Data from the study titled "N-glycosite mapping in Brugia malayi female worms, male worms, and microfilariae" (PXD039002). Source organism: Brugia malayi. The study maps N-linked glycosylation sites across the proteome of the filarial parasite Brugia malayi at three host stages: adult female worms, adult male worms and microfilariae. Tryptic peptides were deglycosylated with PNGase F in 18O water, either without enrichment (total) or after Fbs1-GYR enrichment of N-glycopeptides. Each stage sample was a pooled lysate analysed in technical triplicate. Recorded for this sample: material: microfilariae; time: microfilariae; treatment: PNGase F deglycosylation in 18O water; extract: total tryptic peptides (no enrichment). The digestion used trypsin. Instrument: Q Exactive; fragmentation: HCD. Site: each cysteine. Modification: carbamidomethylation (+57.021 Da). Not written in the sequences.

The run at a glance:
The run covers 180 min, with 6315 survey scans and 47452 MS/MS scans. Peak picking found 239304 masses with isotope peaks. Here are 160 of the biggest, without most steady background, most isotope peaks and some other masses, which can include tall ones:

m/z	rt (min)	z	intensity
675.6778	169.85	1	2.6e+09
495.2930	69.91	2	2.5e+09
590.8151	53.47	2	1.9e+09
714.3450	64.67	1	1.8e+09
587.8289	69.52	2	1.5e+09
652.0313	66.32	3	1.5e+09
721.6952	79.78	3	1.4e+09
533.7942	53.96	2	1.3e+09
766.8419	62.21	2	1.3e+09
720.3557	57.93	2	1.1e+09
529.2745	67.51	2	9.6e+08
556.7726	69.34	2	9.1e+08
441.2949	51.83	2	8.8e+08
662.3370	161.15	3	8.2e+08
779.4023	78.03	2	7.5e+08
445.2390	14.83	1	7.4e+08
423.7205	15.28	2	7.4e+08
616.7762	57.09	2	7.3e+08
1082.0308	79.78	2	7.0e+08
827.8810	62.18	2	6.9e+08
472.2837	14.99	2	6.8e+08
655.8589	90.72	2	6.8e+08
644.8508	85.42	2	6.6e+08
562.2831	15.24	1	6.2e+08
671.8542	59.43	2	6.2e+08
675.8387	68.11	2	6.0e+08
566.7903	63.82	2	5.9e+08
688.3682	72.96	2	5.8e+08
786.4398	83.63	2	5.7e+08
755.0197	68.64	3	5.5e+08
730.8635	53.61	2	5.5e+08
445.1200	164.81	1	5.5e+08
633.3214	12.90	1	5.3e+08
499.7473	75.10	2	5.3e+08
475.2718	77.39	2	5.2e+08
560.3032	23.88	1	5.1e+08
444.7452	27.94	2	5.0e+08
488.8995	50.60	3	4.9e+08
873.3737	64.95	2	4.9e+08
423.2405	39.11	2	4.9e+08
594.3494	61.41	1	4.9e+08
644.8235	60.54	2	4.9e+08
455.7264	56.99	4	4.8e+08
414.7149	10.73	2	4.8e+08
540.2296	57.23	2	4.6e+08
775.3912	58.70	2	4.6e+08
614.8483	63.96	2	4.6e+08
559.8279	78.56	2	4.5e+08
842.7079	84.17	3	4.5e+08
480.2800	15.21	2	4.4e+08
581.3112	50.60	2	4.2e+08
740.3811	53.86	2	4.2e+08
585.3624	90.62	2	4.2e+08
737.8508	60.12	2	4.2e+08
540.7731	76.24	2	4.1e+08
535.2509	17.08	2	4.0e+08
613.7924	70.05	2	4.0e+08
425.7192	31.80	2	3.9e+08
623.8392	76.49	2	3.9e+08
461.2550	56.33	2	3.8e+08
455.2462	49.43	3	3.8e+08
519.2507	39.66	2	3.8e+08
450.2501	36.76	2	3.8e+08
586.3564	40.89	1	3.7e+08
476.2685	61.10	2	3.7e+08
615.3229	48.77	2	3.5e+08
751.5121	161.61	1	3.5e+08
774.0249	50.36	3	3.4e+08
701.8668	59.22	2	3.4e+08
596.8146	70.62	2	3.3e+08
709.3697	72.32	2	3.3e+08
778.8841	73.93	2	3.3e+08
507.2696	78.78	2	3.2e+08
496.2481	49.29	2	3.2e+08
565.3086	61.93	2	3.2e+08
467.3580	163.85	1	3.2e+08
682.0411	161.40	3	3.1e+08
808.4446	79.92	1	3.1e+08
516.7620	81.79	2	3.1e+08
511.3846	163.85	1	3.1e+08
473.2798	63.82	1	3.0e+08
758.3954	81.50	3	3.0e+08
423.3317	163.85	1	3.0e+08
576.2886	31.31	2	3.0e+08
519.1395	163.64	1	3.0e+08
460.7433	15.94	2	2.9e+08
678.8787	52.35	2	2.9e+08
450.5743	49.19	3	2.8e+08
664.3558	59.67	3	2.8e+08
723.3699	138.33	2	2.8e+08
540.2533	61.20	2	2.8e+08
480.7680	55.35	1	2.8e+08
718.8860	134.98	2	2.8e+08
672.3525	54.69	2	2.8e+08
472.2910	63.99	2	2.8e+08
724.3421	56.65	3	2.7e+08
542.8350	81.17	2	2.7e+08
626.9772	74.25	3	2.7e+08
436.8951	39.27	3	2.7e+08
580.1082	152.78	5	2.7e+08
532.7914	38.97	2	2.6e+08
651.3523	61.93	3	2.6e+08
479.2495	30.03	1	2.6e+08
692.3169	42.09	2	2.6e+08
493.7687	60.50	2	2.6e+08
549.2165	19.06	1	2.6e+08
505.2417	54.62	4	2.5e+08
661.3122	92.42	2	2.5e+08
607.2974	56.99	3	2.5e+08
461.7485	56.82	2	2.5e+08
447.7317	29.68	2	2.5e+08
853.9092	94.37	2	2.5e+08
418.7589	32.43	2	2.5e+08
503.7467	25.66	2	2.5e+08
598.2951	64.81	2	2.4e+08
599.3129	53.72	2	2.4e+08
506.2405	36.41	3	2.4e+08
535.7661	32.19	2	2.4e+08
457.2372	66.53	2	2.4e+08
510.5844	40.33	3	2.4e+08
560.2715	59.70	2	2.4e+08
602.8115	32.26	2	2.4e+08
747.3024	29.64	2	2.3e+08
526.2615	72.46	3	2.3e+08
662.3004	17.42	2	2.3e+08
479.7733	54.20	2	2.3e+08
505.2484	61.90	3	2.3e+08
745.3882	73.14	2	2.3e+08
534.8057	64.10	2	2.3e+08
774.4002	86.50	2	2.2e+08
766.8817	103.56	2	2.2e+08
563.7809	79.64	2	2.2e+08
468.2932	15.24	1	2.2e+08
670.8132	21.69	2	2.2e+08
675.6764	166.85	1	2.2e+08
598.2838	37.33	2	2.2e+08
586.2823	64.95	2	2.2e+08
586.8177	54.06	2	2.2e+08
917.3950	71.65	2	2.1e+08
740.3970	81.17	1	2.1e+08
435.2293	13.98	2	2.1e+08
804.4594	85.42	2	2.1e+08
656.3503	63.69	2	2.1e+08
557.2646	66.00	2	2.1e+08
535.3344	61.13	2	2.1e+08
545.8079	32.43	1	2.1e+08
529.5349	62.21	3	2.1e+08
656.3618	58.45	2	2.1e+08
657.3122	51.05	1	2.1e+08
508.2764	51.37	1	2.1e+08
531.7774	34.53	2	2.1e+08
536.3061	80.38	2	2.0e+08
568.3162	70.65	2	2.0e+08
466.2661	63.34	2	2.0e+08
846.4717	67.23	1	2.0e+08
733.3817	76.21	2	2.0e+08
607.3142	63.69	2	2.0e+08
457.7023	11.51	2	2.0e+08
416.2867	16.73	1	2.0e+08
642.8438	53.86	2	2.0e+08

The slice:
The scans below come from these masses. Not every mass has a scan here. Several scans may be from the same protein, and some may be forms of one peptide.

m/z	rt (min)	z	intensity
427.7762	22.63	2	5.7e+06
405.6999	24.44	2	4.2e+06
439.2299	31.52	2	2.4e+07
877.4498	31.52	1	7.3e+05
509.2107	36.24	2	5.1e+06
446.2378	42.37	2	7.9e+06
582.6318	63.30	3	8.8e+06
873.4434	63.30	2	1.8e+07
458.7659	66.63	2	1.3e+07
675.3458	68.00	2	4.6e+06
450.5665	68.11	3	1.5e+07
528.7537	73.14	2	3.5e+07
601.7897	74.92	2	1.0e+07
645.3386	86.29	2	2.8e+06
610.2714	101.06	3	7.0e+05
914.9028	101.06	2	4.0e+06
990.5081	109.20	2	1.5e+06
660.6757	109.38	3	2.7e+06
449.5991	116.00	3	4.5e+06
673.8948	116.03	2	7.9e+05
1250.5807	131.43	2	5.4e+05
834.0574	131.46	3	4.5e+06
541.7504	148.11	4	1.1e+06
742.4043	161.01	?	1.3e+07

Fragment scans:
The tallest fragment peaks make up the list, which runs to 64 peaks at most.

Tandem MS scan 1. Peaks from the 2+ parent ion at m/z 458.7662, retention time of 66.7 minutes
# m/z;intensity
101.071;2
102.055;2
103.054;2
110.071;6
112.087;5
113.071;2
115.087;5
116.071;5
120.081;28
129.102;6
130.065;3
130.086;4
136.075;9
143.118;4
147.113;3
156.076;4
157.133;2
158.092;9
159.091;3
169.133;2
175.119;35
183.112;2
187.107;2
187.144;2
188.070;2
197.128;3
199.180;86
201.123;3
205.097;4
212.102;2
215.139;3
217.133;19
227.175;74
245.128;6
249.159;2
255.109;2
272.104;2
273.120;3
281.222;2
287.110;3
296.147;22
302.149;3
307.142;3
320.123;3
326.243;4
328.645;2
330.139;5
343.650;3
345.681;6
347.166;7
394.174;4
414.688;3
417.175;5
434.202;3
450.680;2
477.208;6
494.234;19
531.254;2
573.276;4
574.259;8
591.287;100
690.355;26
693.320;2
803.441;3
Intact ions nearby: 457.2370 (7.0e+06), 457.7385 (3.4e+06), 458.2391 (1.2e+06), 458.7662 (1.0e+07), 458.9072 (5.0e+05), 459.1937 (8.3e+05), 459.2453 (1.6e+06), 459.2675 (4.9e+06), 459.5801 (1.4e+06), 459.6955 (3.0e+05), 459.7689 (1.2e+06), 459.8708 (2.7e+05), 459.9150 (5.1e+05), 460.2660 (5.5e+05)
Possible identities:
#1 LLVPFGDR (confidence 99%)
Ion assignments:
- y1, 175.119
- y3, 347.166
- y4, 494.234
- y5, 591.287
- y5++, 296.147
- y6, 690.355
- y6++, 345.681
- y7, 803.441
- b2, 227.175
- b3, 326.243
- y1-NH3, 158.092
- y2-NH3, 273.120
- y3-NH3, 330.139
- y4-NH3, 477.208
- y5-H2O, 573.276
- y5-NH3, 574.259
- a2, 199.180
- int. VP-CO, 169.133
- int. VP, 197.128
- int. FG, 205.097
- int. PF-CO, 217.133
- int. PF, 245.128
- int. PFG, 302.149
- int. FGD, 320.123
- int. PFGD, 417.175
- immonium R-NH3, 112.087
- immonium F, 120.081

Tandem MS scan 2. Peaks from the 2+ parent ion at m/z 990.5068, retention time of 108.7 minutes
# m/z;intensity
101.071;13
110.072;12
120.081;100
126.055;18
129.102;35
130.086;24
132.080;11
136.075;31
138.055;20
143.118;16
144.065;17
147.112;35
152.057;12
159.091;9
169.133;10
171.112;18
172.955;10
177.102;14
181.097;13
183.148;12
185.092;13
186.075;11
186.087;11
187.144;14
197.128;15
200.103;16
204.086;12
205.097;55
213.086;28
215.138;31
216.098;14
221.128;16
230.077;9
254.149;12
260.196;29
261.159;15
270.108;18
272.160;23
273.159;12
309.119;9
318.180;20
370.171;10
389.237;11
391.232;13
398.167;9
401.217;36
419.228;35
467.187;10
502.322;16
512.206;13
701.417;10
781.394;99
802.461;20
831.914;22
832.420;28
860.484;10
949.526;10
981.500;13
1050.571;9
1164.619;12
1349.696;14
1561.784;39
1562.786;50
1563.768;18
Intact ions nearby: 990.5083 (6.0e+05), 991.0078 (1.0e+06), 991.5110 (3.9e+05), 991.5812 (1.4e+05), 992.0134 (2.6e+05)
Possible identities:
#1 FGLTPDGGANTFTAQLELK (confidence 99%)
Ion assignments:
- y1, 147.112
- y2, 260.196
- y3, 389.237
- y4, 502.322
- y6, 701.417
- y7, 802.461
- y8, 949.526
- y9, 1050.571
- y10, 1164.619
- y13, 1349.696
- y15, 1561.784
- y15++, 781.394
- y16++, 831.914
- b2, 205.097
- b3, 318.180
- b4, 419.228
- y1-H2O, 129.102
- y1-NH3, 130.086
- b4-H2O, 401.217
- a2, 177.102
- a4, 391.232
- p-H2O++, 981.500
- int. GL-CO, 143.118
- int. GL, 171.112
- int. PD-CO, 185.092
- int. AN, 186.087
- int. LT-CO, 187.144
- int. LT-H2O, 197.128
- int. AQ, 200.103
- int. PD, 213.086
- int. LT, 215.138
- int. NT, 216.098
- int. DGG, 230.077
- int. GLT-H2O, 254.149
- int. PDG, 270.108
- int. GLT, 272.160
- int. PDGGA, 398.167
- int. PDGGAN, 512.206
- immonium Q, 101.071
- immonium F, 120.081
- y16++ isotope, 832.420
- y15 isotope, 1562.786

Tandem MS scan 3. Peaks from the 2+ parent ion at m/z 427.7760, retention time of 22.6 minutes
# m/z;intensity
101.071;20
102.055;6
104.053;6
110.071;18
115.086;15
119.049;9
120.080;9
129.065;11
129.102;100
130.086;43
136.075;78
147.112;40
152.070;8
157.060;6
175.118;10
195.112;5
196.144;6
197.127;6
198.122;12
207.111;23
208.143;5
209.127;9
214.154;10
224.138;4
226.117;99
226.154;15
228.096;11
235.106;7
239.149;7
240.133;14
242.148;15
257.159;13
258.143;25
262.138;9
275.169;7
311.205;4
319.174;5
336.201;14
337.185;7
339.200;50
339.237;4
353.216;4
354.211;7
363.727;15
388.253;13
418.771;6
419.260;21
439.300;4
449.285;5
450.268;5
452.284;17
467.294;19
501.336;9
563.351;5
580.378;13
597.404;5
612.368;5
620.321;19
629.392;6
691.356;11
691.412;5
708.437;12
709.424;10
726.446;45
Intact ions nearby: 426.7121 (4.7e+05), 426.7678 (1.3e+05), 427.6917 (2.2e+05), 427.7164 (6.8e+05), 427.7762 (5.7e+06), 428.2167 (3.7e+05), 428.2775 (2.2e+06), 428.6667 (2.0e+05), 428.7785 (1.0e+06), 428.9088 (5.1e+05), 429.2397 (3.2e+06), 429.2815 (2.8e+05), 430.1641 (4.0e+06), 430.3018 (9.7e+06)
Possible identities:
#1 KPQILQK (confidence 99%)
Ion assignments:
- y1, 147.112
- y2, 275.169
- y3, 388.253
- y4, 501.336
- y5, 629.392
- y6, 726.446
- y6++, 363.727
- b2, 226.154
- b3, 354.211
- b4, 467.294
- b5, 580.378
- b6, 708.437
- y1-H2O, 129.102
- y1-NH3, 130.086
- y2-H2O, 257.159
- y2-NH3, 258.143
- y5-NH3, 612.368
- y6-NH3, 709.424
- b2-H2O, 208.143
- b2-NH3, 209.127
- b3-H2O, 336.201
- b3-NH3, 337.185
- b4-H2O, 449.285
- b4-NH3, 450.268
- b5-NH3, 563.351
- b6-NH3, 691.412
- a4, 439.300
- p-H2O++, 418.771
- p-NH3++, 419.260
- int. PQI, 339.200
- int. PQIL, 452.284
- immonium Q, 101.071

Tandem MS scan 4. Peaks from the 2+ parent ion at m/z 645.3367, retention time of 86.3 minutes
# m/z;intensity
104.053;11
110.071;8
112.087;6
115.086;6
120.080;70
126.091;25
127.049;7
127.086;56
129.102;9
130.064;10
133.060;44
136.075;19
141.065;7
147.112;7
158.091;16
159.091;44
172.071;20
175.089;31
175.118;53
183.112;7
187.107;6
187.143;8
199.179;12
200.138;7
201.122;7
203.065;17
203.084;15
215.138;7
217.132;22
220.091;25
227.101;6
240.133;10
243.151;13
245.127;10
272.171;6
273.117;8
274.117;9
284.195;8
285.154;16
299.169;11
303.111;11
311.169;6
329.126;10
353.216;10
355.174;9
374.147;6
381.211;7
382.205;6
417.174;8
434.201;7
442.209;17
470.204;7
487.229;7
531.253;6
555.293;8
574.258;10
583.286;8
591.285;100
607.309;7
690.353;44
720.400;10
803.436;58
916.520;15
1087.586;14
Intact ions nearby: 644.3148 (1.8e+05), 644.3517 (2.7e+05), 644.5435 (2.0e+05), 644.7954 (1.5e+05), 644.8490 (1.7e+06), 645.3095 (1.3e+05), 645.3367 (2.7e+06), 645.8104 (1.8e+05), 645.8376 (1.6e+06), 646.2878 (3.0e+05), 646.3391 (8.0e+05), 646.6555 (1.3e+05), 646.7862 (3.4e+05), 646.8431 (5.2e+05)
Against scan 1, the neutral mass is about 373.14 Da heavier. Shared peaks include that scan's y1, y5, y6 and y7.
Possible identities:
#1 AMGNLLVPFGDR (confidence 99%)
Ion assignments:
- y1, 175.118
- y5, 591.285
- y6, 690.353
- y7, 803.436
- y8, 916.520
- y10, 1087.586
- b2, 203.084
- b4, 374.147
- b5, 487.229
- y1-NH3, 158.091
- y2-NH3, 273.117
- y5-NH3, 574.258
- b5-NH3, 470.204
- b6-NH3, 583.286
- a2, 175.089
- int. GN, 172.071
- int. PF-CO, 217.132
- int. PF, 245.127
- int. GNL, 285.154
- int. MGN, 303.111
- int. PFGD, 417.174
- immonium M, 104.053
- immonium R-NH3, 112.087
- immonium F, 120.080

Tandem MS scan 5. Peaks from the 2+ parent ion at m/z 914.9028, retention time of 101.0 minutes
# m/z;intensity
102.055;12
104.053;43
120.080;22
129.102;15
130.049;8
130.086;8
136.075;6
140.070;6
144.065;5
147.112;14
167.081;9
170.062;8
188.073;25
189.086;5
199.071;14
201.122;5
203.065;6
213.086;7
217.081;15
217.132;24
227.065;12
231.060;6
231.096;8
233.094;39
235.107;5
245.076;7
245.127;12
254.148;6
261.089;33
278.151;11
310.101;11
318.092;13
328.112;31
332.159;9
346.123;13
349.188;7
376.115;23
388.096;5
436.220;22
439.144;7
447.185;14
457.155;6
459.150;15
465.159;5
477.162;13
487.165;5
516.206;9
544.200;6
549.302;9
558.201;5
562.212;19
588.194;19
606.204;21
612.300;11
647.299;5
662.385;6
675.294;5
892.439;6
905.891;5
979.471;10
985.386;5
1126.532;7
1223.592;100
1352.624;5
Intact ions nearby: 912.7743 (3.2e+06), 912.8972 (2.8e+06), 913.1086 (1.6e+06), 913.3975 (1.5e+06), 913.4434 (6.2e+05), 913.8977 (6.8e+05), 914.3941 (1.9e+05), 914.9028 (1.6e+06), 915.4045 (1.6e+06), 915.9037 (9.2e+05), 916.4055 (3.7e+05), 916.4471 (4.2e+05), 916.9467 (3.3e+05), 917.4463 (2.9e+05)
Possible identities:
#1 MEDTEPFSDDLLSAMK (confidence 99%)
Ion assignments:
- y1, 147.112
- y2, 278.151
- y3, 349.188
- y4, 436.220
- y5, 549.302
- y6, 662.385
- y8, 892.439
- y9, 979.471
- y10, 1126.532
- y11, 1223.592
- y11++, 612.300
- y12, 1352.624
- b2, 261.089
- b3, 376.115
- b4, 477.162
- b5, 606.204
- y1-H2O, 129.102
- y1-NH3, 130.086
- y3-NH3, 332.159
- b4-H2O, 459.150
- b5-H2O, 588.194
- a2, 233.094
- p-H2O++, 905.891
- int. DT-CO, 189.086
- int. DT-H2O, 199.071
- int. LS, 201.122
- int. SD, 203.065
- int. TE-H2O, 213.086
- int. DT, 217.081
- int. PF-CO, 217.132
- int. ED-H2O, 227.065
- int. DD, 231.060
- int. TE, 231.096
- int. FS, 235.107
- int. ED, 245.076
- int. PF, 245.127
- int. SDD, 318.092
- int. EDT-H2O, 328.112
- int. EDT, 346.123
- int. PFSD, 447.185
- int. FSDD, 465.159
- int. PFSDD, 562.212
- int. PFSDDL, 675.294
- immonium E, 102.055
- immonium M, 104.053
- immonium F, 120.080

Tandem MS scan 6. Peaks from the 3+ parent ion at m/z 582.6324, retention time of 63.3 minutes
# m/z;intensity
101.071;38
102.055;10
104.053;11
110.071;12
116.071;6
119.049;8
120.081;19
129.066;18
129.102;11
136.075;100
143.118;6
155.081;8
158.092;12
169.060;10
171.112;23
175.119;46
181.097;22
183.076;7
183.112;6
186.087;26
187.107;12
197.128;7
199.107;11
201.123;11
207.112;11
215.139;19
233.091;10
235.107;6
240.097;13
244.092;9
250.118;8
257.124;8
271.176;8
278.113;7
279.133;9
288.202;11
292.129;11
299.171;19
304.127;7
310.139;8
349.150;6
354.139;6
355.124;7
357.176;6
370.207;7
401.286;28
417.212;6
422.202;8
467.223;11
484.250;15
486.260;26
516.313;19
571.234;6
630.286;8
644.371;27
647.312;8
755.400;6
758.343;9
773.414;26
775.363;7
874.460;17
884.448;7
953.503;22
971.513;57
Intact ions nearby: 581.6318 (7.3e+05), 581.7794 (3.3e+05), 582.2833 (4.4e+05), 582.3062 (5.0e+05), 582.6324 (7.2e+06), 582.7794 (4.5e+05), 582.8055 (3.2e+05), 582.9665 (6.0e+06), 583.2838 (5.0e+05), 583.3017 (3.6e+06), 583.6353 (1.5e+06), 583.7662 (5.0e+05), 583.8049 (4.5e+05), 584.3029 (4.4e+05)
Possible identities:
#1 LGQANYQPTEQDILR (confidence 99%)
Ion assignments:
- y1, 175.119
- y2, 288.202
- y3, 401.286
- y4, 516.313
- y5, 644.371
- y6, 773.414
- y7, 874.460
- y8, 971.513
- y8++, 486.260
- b2, 171.112
- b3, 299.171
- b4, 370.207
- b5, 484.250
- b6, 647.312
- y1-NH3, 158.092
- y6-H2O, 755.400
- y8-H2O, 953.503
- b5-NH3, 467.223
- b6-NH3, 630.286
- b7-NH3, 758.343
- a2, 143.118
- a3, 271.176
- int. PT-H2O, 181.097
- int. GQ, 186.087
- int. PT, 199.107
- int. QD, 244.092
- int. NY-CO, 250.118
- int. GQA, 257.124
- int. NY, 278.113
- int. YQ, 292.129
- int. ANY, 349.150
- int. QDI, 357.176
- int. PTEQD, 571.234
- immonium Q, 101.071
- immonium E, 102.055
- immonium Y, 136.075

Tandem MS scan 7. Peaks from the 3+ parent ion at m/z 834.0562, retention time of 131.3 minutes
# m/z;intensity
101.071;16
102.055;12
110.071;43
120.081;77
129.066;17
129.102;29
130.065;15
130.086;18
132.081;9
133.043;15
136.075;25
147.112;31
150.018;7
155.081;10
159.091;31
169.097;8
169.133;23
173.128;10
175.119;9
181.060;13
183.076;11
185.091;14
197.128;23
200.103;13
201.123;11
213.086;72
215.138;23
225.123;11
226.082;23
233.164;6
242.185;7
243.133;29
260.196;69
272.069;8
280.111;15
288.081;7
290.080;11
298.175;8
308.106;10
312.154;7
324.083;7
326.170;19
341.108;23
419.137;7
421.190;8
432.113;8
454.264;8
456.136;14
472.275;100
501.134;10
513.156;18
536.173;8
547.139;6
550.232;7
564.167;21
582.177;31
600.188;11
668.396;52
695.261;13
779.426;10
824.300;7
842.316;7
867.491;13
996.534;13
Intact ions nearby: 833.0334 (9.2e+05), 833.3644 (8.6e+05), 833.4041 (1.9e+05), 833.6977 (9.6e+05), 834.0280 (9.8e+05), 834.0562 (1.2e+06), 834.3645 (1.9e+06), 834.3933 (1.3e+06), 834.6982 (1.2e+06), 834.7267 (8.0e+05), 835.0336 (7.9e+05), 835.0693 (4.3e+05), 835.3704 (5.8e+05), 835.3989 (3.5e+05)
Possible identities:
#1 [Gln->pyro-Glu]-QNDDGSLELECFLEAQPVPDIK (confidence 99%)
Ion assignments:
- y1, 147.112
- y2, 260.196
- y4, 472.275
- y6, 668.396
- y8, 867.491
- y9, 996.534
- b2, 226.082
- b3, 341.108
- b4, 456.136
- b5, 513.156
- b6, 600.188
- b8, 842.316
- y1-H2O, 129.102
- y1-NH3, 130.086
- y2-H2O, 242.185
- y4-H2O, 454.264
- y7-NH3, 779.426
- b3-NH3, 324.083
- b6-H2O, 582.177
- b7-H2O, 695.261
- b8-H2O, 824.300
- int. PV-CO, 169.133
- int. SL-CO, 173.128
- int. PD-CO, 185.091
- int. PV, 197.128
- int. AQ, 200.103
- int. SL, 201.123
- int. PD, 213.086
- int. LE-CO, 215.138
- int. LE-H2O, 225.123
- int. LE, 243.133
- int. EC-H2O, 272.069
- int. CF-CO, 280.111
- int. DDG, 288.081
- int. EC, 290.080
- int. CF, 308.106
- int. VPD, 312.154
- int. PDI, 326.170
- int. CFL, 421.190
- int. LECF, 550.232
- immonium Q, 101.071
- immonium E, 102.055
- immonium F, 120.081
- immonium C(cam), 133.043

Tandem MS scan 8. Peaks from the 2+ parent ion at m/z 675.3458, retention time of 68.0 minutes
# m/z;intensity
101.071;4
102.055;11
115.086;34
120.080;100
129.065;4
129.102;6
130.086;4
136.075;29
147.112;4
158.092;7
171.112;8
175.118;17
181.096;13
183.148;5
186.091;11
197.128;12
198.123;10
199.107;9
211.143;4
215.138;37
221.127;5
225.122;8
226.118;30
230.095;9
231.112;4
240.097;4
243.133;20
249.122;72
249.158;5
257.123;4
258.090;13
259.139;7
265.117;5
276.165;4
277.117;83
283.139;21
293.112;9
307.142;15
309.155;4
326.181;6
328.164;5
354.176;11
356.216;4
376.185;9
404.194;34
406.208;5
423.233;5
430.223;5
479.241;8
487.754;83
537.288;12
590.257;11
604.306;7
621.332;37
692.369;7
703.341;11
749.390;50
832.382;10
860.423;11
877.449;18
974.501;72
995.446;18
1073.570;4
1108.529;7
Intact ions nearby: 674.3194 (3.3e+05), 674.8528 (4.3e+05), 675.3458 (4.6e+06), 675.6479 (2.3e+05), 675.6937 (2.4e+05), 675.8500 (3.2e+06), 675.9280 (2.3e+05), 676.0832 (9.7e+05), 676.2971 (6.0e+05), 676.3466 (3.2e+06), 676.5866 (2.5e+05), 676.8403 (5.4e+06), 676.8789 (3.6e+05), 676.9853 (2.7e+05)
Possible identities:
#1 FEVPQGAPTFTR (confidence 99%)
Ion assignments:
- y1, 175.118
- y2, 276.165
- y3, 423.233
- y5, 621.332
- y6, 692.369
- y7, 749.390
- y8, 877.449
- y9, 974.501
- y9++, 487.754
- y10, 1073.570
- y10++, 537.288
- b2, 277.117
- b3, 376.185
- y1-NH3, 158.092
- y2-NH3, 259.139
- y3-NH3, 406.208
- y5-NH3, 604.306
- y8-NH3, 860.423
- y8-H2O++, 430.223
- y9-NH3++, 479.241
- a2, 249.122
- int. GA, 129.065
- int. PT-CO, 171.112
- int. PT-H2O, 181.096
- int. VP, 197.128
- int. PQ-CO, 198.123
- int. PT, 199.107
- int. PQ, 226.118
- int. QGA, 257.123
- int. PQG, 283.139
- int. PQGA, 354.176
- immonium Q, 101.071
- immonium E, 102.055
- immonium F, 120.080

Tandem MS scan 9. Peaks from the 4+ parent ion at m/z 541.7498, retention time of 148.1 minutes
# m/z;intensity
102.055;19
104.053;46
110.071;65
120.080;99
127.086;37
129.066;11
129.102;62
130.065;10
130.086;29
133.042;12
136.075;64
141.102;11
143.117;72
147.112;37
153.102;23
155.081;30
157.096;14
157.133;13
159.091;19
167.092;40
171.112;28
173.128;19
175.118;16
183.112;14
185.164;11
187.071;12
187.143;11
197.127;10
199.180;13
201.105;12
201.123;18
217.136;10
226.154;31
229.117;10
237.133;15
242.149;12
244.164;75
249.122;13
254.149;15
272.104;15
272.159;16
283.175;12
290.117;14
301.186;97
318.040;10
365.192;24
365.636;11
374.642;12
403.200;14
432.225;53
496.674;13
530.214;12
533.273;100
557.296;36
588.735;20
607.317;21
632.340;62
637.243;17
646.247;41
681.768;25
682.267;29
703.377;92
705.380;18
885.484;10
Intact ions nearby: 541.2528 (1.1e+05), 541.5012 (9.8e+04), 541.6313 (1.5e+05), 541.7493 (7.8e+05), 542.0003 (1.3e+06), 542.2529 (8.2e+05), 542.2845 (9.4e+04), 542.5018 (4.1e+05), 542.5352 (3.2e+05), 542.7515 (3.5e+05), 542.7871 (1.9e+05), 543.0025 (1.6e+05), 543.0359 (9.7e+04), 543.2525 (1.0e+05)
Possible identities: no confident match

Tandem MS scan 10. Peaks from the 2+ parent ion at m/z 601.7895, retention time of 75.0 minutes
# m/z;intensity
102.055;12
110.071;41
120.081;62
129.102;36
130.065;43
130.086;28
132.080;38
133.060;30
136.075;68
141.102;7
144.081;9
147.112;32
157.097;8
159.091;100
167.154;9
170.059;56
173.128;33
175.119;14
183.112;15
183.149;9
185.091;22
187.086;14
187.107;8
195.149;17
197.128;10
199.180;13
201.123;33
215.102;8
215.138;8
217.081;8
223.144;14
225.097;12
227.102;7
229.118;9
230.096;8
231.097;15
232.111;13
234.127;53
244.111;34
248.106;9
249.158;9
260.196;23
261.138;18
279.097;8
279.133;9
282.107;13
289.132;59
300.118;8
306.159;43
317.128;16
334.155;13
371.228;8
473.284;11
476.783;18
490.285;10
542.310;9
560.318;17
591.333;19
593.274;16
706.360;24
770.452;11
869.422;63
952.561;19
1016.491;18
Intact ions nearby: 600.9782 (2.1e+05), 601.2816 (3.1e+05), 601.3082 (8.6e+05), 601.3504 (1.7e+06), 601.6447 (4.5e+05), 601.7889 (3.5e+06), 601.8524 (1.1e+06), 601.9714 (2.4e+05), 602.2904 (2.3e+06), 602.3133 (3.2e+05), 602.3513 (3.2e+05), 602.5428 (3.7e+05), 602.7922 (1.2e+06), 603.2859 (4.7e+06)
Possible identities:
#1 WFYDTTELK (confidence 99%)
Ion assignments:
- y1, 147.112
- y2, 260.196
- y4, 490.285
- y5, 591.333
- y6, 706.360
- y7, 869.422
- y8, 1016.491
- b2, 334.155
- y1-H2O, 129.102
- y1-NH3, 130.086
- y3-H2O, 371.228
- a2, 306.159
- p-NH3++, 593.274
- immonium E, 102.055
- immonium F, 120.081
- immonium Y, 136.075
- immonium W, 159.091

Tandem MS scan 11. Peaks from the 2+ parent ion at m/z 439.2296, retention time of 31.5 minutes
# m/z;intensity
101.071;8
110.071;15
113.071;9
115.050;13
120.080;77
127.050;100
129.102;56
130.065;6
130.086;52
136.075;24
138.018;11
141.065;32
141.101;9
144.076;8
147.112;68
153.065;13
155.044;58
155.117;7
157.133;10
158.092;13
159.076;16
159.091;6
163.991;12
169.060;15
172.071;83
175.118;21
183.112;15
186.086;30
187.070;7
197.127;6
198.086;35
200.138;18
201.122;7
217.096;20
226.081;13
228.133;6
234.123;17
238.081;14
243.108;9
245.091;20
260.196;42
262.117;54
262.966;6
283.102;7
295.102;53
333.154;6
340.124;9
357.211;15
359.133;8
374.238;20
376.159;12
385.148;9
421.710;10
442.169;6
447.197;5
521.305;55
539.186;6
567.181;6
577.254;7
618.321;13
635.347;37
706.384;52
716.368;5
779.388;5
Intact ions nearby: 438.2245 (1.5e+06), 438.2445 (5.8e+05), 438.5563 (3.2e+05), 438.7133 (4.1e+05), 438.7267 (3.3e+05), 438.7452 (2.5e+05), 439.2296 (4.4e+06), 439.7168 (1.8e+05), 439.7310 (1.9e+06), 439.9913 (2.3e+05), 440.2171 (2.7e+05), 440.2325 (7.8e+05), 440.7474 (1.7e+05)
Possible identities:
#1 GNANFNLK (confidence 99%)
Ion assignments:
- y1, 147.112
- y2, 260.196
- y3, 374.238
- y4, 521.305
- y5, 635.347
- y6, 706.384
- b2, 172.071
- b3, 243.108
- y1-H2O, 129.102
- y1-NH3, 130.086
- y3-NH3, 357.211
- y5-NH3, 618.321
- b2-NH3, 155.044
- b3-NH3, 226.081
- b4-NH3, 340.124
- a2, 144.076
- int. NA-CO, 158.092
- int. NA, 186.086
- int. NL-CO, 200.138
- int. NL, 228.133
- int. NF-CO, 234.123
- int. NF, 262.117
- int. ANF, 333.154
- int. NFN, 376.159
- int. NANF, 447.197
- immonium F, 120.080

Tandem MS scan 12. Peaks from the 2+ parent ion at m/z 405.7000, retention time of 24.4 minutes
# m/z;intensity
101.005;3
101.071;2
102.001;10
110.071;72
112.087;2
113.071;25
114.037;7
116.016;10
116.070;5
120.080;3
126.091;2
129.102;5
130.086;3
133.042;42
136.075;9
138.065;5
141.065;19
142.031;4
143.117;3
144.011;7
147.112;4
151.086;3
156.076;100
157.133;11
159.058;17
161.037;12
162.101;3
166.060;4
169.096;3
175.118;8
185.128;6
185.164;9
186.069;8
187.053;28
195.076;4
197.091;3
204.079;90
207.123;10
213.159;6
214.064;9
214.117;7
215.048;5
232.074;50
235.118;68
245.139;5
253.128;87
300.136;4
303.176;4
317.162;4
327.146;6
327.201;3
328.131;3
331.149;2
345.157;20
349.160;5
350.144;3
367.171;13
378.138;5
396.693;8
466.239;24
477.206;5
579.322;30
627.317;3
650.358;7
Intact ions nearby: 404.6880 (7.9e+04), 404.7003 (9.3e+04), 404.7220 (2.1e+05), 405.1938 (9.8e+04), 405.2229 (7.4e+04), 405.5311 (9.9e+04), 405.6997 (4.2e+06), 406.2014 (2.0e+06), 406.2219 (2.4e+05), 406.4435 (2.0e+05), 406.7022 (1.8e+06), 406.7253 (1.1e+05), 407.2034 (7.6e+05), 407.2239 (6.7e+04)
Possible identities:
#1 CAIVNPH (confidence 99%)
Ion assignments:
- y1, 156.076
- y2, 253.128
- y3, 367.171
- y4, 466.239
- y5, 579.322
- y6, 650.358
- b2, 232.074
- b3, 345.157
- y1-H2O, 138.065
- y2-H2O, 235.118
- y3-H2O, 349.160
- y3-NH3, 350.144
- b2-H2O, 214.064
- b3-H2O, 327.146
- a1, 133.042
- a2, 204.079
- a3, 317.162
- p-H2O++, 396.693
- int. AI-CO, 157.133
- int. AI, 185.128
- int. IV-CO, 185.164
- int. IV, 213.159
- int. VN, 214.117
- int. IVN, 327.201
- immonium H, 110.071

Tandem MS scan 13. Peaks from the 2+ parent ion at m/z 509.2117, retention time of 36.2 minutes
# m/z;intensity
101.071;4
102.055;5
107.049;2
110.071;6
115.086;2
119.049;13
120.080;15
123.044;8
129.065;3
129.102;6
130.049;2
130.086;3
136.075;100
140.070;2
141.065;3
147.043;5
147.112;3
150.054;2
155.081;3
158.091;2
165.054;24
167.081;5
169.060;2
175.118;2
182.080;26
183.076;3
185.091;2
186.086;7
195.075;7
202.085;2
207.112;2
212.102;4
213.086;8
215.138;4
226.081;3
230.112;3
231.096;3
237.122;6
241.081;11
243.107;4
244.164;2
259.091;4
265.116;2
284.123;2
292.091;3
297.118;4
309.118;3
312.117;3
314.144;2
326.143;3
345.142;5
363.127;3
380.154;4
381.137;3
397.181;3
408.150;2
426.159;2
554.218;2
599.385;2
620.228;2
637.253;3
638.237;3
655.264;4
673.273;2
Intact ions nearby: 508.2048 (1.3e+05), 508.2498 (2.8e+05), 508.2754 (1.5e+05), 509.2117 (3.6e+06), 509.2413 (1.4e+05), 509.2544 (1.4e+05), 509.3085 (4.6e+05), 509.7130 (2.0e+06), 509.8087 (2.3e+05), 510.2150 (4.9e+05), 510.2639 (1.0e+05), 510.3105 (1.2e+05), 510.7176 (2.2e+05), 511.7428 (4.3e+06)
Possible identities: no peptide assigned

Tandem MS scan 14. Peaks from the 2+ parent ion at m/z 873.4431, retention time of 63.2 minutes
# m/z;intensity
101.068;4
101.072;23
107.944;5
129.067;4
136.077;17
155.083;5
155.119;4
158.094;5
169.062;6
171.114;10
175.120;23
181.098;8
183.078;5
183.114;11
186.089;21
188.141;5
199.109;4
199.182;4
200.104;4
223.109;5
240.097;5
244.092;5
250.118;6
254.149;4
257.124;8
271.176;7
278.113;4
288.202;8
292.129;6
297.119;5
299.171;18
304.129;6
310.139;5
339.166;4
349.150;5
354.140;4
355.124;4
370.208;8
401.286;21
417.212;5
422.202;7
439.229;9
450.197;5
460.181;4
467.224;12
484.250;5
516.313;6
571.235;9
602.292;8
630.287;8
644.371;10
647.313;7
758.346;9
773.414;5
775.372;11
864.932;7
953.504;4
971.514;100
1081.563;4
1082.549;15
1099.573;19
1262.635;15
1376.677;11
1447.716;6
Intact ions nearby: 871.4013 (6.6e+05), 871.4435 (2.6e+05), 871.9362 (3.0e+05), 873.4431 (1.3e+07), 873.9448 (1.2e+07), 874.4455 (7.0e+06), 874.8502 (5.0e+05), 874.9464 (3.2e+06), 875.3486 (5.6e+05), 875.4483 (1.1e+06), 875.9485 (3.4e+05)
The same neutral mass as scan 6, at another charge and at about the same time. The peaks in common include that scan's b6, y1, y2, y3, y4, y5, y6 and y8.
Possible identities:
#1 LGQANYQPTEQDILR (confidence 99%)
Ion assignments:
- y1, 175.120
- y2, 288.202
- y3, 401.286
- y4, 516.313
- y5, 644.371
- y6, 773.414
- y8, 971.514
- y9, 1099.573
- y10, 1262.635
- y11, 1376.677
- y12, 1447.716
- b2, 171.114
- b3, 299.171
- b4, 370.208
- b5, 484.250
- b6, 647.313
- b7, 775.372
- y1-NH3, 158.094
- y8-H2O, 953.504
- y9-H2O, 1081.563
- y9-NH3, 1082.549
- b5-NH3, 467.224
- b6-NH3, 630.287
- b7-NH3, 758.346
- a3, 271.176
- p-NH3++, 864.932
- int. PT-H2O, 181.098
- int. GQ, 186.089
- int. PT, 199.109
- int. QA, 200.104
- int. QD, 244.092
- int. NY-CO, 250.118
- int. GQA, 257.124
- int. NY, 278.113
- int. YQ, 292.129
- int. ANY, 349.150
- int. PTEQD, 571.235
- immonium Q, 101.072
- immonium Y, 136.077

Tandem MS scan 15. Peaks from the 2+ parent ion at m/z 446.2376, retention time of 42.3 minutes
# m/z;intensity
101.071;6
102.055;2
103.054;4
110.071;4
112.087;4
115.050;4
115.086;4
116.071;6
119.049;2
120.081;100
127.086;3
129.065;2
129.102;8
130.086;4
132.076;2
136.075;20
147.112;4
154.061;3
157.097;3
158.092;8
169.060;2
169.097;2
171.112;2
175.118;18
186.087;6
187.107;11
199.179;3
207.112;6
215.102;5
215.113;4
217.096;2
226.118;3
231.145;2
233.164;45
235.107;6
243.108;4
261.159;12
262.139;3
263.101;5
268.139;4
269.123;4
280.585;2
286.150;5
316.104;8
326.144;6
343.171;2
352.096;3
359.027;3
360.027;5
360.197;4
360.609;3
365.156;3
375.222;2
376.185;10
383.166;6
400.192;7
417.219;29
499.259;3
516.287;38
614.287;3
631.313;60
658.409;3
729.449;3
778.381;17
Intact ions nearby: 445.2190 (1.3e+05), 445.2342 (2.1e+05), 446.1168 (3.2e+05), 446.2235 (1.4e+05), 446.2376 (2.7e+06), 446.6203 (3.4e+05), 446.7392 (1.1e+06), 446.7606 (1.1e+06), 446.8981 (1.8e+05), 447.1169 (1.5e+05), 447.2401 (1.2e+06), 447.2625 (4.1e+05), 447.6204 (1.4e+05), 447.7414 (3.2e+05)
Possible identities:
#1 LFDVGGQR (confidence 99%)
Ion assignments:
- y1, 175.118
- y3, 360.197
- y4, 417.219
- y5, 516.287
- y6, 631.313
- y7, 778.381
- b2, 261.159
- b3, 376.185
- y1-NH3, 158.092
- y2-NH3, 286.150
- y3-NH3, 343.171
- y4-NH3, 400.192
- y5-NH3, 499.259
- y6-NH3, 614.287
- a2, 233.164
- int. GG, 115.050
- int. VG-CO, 129.102
- int. VG, 157.097
- int. GQ, 186.087
- int. DV-CO, 187.107
- int. DV, 215.102
- int. FD-CO, 235.107
- int. GGQ, 243.108
- int. FD, 263.101
- immonium Q, 101.071
- immonium R-NH3, 112.087
- immonium F, 120.081

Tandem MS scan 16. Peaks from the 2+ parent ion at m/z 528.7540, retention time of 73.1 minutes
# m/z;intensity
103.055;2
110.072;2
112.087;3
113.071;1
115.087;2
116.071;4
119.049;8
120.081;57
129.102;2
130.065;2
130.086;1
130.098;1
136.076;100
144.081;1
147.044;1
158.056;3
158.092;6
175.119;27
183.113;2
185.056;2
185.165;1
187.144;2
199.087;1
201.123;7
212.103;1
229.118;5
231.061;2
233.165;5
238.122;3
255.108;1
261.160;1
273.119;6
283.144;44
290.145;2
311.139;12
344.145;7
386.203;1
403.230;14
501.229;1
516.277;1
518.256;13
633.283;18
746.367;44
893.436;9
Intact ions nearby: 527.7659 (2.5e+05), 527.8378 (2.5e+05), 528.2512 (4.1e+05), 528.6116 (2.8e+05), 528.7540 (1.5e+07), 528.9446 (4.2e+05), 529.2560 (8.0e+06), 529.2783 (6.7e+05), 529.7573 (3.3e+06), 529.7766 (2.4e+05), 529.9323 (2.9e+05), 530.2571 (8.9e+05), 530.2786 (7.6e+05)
Possible identities:
#1 YFLDDLDR (confidence 99%)
Ion assignments:
- y1, 175.119
- y2, 290.145
- y3, 403.230
- y4, 518.256
- y5, 633.283
- y6, 746.367
- y7, 893.436
- b2, 311.139
- y1-NH3, 158.092
- y2-NH3, 273.119
- y3-NH3, 386.203
- y4-NH3, 501.229
- a2, 283.144
- int. LD-CO, 201.123
- int. LD, 229.118
- int. DD, 231.061
- int. FL-CO, 233.165
- int. FL, 261.160
- int. LDD, 344.145
- immonium R-NH3, 112.087
- immonium F, 120.081
- immonium Y, 136.076

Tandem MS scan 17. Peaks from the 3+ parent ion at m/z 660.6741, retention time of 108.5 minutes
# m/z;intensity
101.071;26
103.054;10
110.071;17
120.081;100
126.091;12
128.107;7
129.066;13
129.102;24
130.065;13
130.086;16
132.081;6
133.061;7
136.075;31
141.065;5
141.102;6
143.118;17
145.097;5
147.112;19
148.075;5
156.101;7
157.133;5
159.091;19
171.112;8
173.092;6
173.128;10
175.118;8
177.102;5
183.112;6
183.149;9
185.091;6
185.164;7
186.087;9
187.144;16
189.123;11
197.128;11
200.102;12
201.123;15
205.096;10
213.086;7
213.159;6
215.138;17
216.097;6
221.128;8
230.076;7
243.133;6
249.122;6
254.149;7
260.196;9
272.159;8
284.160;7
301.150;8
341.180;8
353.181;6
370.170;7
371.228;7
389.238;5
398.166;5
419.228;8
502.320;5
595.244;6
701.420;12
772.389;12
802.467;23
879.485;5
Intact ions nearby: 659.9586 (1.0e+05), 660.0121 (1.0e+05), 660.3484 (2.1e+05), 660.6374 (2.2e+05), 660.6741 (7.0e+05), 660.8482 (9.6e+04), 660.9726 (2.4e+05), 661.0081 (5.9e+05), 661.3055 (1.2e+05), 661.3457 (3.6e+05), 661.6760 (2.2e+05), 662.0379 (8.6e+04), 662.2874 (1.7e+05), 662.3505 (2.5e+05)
The same neutral mass as scan 2, at another charge and at about the same time. The peaks in common include that scan's b2, b4, y1, y2, y3, y4, y6 and y7.
Possible identities:
#1 FGLTPDGGANTFTAQLELK (confidence 90%)
Ion assignments:
- y1, 147.112
- y2, 260.196
- y3, 389.238
- y4, 502.320
- y6, 701.420
- y7, 802.467
- b2, 205.096
- b4, 419.228
- y1-H2O, 129.102
- y1-NH3, 130.086
- y3-H2O, 371.228
- y15-H2O++, 772.389
- a2, 177.102
- int. GGA, 186.087
- int. DGG, 230.076
- int. GLT-H2O, 254.149
- int. GLT, 272.159
- int. TAQ, 301.150
- int. PDGGA, 398.166
- immonium Q, 101.071
- immonium F, 120.081

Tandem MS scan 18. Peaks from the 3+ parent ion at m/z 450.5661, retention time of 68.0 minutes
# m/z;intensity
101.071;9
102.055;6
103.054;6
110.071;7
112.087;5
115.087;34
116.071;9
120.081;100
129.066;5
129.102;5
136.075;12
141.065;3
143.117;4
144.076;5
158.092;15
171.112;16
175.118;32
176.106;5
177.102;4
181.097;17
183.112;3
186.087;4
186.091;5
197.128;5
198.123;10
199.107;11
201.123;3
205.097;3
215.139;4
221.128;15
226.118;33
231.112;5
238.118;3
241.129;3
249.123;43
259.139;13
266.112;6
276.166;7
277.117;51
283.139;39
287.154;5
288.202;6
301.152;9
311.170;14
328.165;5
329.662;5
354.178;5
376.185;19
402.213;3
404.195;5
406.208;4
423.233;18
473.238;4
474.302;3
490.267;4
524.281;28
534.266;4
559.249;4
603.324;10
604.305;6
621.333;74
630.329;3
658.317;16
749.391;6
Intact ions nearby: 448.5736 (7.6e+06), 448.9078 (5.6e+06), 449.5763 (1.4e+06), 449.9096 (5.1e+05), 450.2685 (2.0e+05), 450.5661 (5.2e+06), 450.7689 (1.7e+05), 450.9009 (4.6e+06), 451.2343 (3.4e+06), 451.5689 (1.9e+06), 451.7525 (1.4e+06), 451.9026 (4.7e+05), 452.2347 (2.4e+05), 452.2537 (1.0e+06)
Same neutral mass as scan 8, at another charge and at about the same time. Recurring here: that scan's b2, b3, y1, y2, y3, y5 and y7.
Possible identities:
#1 FEVPQGAPTFTR (confidence 99%)
Ion assignments:
- y1, 175.118
- y2, 276.166
- y3, 423.233
- y4, 524.281
- y5, 621.333
- y5++, 311.170
- y7, 749.391
- b2, 277.117
- b3, 376.185
- b4, 473.238
- b6, 658.317
- y1-NH3, 158.092
- y2-NH3, 259.139
- y3-NH3, 406.208
- y5-H2O, 603.324
- y5-NH3, 604.305
- a2, 249.123
- int. GA, 129.066
- int. PT-CO, 171.112
- int. PT-H2O, 181.097
- int. QG, 186.087
- int. VP, 197.128
- int. PQ-CO, 198.123
- int. PT, 199.107
- int. PQ, 226.118
- int. PQG, 283.139
- int. PQGA, 354.178
- immonium Q, 101.071
- immonium E, 102.055
- immonium R-NH3, 112.087
- immonium F, 120.081

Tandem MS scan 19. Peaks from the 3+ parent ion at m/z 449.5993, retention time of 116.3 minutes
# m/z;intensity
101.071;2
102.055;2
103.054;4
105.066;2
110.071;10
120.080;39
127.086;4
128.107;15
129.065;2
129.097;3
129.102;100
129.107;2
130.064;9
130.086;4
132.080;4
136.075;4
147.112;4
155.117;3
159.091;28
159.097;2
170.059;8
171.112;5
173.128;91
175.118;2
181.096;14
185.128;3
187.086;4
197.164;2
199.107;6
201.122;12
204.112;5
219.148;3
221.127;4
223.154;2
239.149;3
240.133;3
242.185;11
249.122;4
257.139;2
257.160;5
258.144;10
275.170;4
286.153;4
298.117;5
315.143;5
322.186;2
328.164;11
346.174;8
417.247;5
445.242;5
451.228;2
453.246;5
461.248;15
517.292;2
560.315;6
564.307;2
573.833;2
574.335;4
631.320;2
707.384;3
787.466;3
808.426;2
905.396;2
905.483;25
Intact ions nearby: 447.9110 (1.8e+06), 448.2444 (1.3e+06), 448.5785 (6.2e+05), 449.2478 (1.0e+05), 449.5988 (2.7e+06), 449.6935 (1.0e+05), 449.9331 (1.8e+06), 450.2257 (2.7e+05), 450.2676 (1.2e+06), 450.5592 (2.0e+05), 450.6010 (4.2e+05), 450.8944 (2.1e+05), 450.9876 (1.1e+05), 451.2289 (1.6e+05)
Possible identities:
#1 SILKPTFVWQK (confidence 99%)
Ion assignments:
- y1, 147.112
- y2, 275.170
- y3, 461.248
- y4, 560.315
- y5, 707.384
- y6, 808.426
- y7, 905.483
- y7++, 453.246
- y8++, 517.292
- y9++, 573.833
- b2, 201.122
- b7, 787.466
- y1-H2O, 129.102
- y1-NH3, 130.086
- y2-H2O, 257.160
- y2-NH3, 258.144
- a2, 173.128
- int. PT-CO, 171.112
- int. PT-H2O, 181.096
- int. PT, 199.107
- int. TF-CO, 221.127
- int. LK, 242.185
- int. TF, 249.122
- int. VW, 286.153
- int. WQ, 315.143
- int. PTF-H2O, 328.164
- int. PTF, 346.174
- int. PTFV, 445.242
- int. PTFVW, 631.320
- immonium Q, 101.071
- immonium F, 120.080
- immonium W, 159.091

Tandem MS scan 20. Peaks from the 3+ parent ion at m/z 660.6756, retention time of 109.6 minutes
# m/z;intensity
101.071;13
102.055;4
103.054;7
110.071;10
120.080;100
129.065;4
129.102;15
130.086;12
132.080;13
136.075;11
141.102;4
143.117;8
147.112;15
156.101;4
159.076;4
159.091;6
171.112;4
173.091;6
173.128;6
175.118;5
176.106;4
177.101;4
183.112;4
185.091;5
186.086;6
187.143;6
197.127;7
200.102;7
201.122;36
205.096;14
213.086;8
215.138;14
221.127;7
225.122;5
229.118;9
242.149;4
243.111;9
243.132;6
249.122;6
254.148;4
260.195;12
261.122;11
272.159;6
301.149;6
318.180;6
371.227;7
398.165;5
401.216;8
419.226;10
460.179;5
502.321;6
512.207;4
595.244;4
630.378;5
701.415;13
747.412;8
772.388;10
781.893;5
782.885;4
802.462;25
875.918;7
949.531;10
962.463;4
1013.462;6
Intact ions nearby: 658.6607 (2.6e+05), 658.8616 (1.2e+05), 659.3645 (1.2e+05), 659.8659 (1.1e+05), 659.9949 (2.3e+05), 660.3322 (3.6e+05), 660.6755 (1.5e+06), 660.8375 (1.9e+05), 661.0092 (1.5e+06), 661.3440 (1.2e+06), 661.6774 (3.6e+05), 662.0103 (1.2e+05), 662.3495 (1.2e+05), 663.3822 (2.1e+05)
The same precursor as scan 17. The peaks in common include scan 17's b2, b4, y1, y2, y4, y6 and y7.
Possible identities:
#1 FGLTPDGGANTFTAQLELK (confidence 99%)
Ion assignments:
- y1, 147.112
- y2, 260.195
- y4, 502.321
- y5, 630.378
- y6, 701.415
- y7, 802.462
- y8, 949.531
- b2, 205.096
- b3, 318.180
- b4, 419.226
- y1-H2O, 129.102
- y1-NH3, 130.086
- y3-H2O, 371.227
- y15-H2O++, 772.388
- b4-H2O, 401.216
- b11-H2O, 1013.462
- a2, 177.101
- int. GA, 129.065
- int. GL-CO, 143.117
- int. GL, 171.112
- int. TA, 173.091
- int. PD-CO, 185.091
- int. AN, 186.086
- int. LT-CO, 187.143
- int. LT-H2O, 197.127
- int. AQ, 200.102
- int. PD, 213.086
- int. LT, 215.138
- int. TF-CO, 221.127
- int. LE-H2O, 225.122
- int. QL, 242.149
- int. LE, 243.132
- int. TF, 249.122
- int. GLT-H2O, 254.148
- int. GLT, 272.159
- int. TAQ, 301.149
- int. PDGGA, 398.165
- int. PDGGAN, 512.207
- immonium Q, 101.071
- immonium E, 102.055
- immonium F, 120.080

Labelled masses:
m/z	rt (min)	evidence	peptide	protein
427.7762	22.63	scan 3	KPQILQK	bma-dim-1
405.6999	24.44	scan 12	CAIVNPH	bma-dim-1
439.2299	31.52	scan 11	GNANFNLK	bma-dim-1
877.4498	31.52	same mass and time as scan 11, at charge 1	GNANFNLK	bma-dim-1
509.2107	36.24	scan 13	unlabelled	-
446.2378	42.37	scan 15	LFDVGGQR	Bma-goa-1
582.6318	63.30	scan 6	LGQANYQPTEQDILR	Bma-goa-1
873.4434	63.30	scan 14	LGQANYQPTEQDILR	Bma-goa-1
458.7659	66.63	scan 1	LLVPFGDR	Bma-goa-1
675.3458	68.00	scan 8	FEVPQGAPTFTR	bma-dim-1
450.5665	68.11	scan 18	FEVPQGAPTFTR	bma-dim-1
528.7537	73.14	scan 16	YFLDDLDR	Bma-goa-1
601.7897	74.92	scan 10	WFYDTTELK	bma-dim-1
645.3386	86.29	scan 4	AMGNLLVPFGDR	Bma-goa-1
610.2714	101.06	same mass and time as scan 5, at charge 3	MEDTEPFSDDLLSAMK	Bma-goa-1
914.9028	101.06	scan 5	MEDTEPFSDDLLSAMK	Bma-goa-1
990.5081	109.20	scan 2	FGLTPDGGANTFTAQLELK	bma-dim-1
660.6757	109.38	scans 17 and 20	FGLTPDGGANTFTAQLELK	bma-dim-1
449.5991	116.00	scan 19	SILKPTFVWQK	bma-dim-1
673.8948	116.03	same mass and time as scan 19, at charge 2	SILKPTFVWQK	bma-dim-1
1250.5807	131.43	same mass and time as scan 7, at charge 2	[Gln->pyro-Glu]-QNDDGSLELECFLEAQPVPDIK	bma-dim-1
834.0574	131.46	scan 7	[Gln->pyro-Glu]-QNDDGSLELECFLEAQPVPDIK	bma-dim-1
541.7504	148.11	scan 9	unlabelled	-
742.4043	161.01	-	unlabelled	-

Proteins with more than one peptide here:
- Scans 1, 4, 5, 6, 14, 15 and 16: 6 peptides of Guanine nucleotide-binding protein G(O), alpha subunit, putative (Bma-goa-1, A0A4E9FNQ2). These scans cover residues 87-98, 114-129, 155-177 and 199-206 of its 354 residues.
- Scans 2, 3, 7, 8, 10, 11, 12, 17, 18, 19 and 20: 8 peptides of BMA-DIM-1 (bma-dim-1, A0A0K0J5A2). These scans cover residues 17-47, 83-89, 92-99, 131-141, 201-219 and 260-278 of its 321 residues.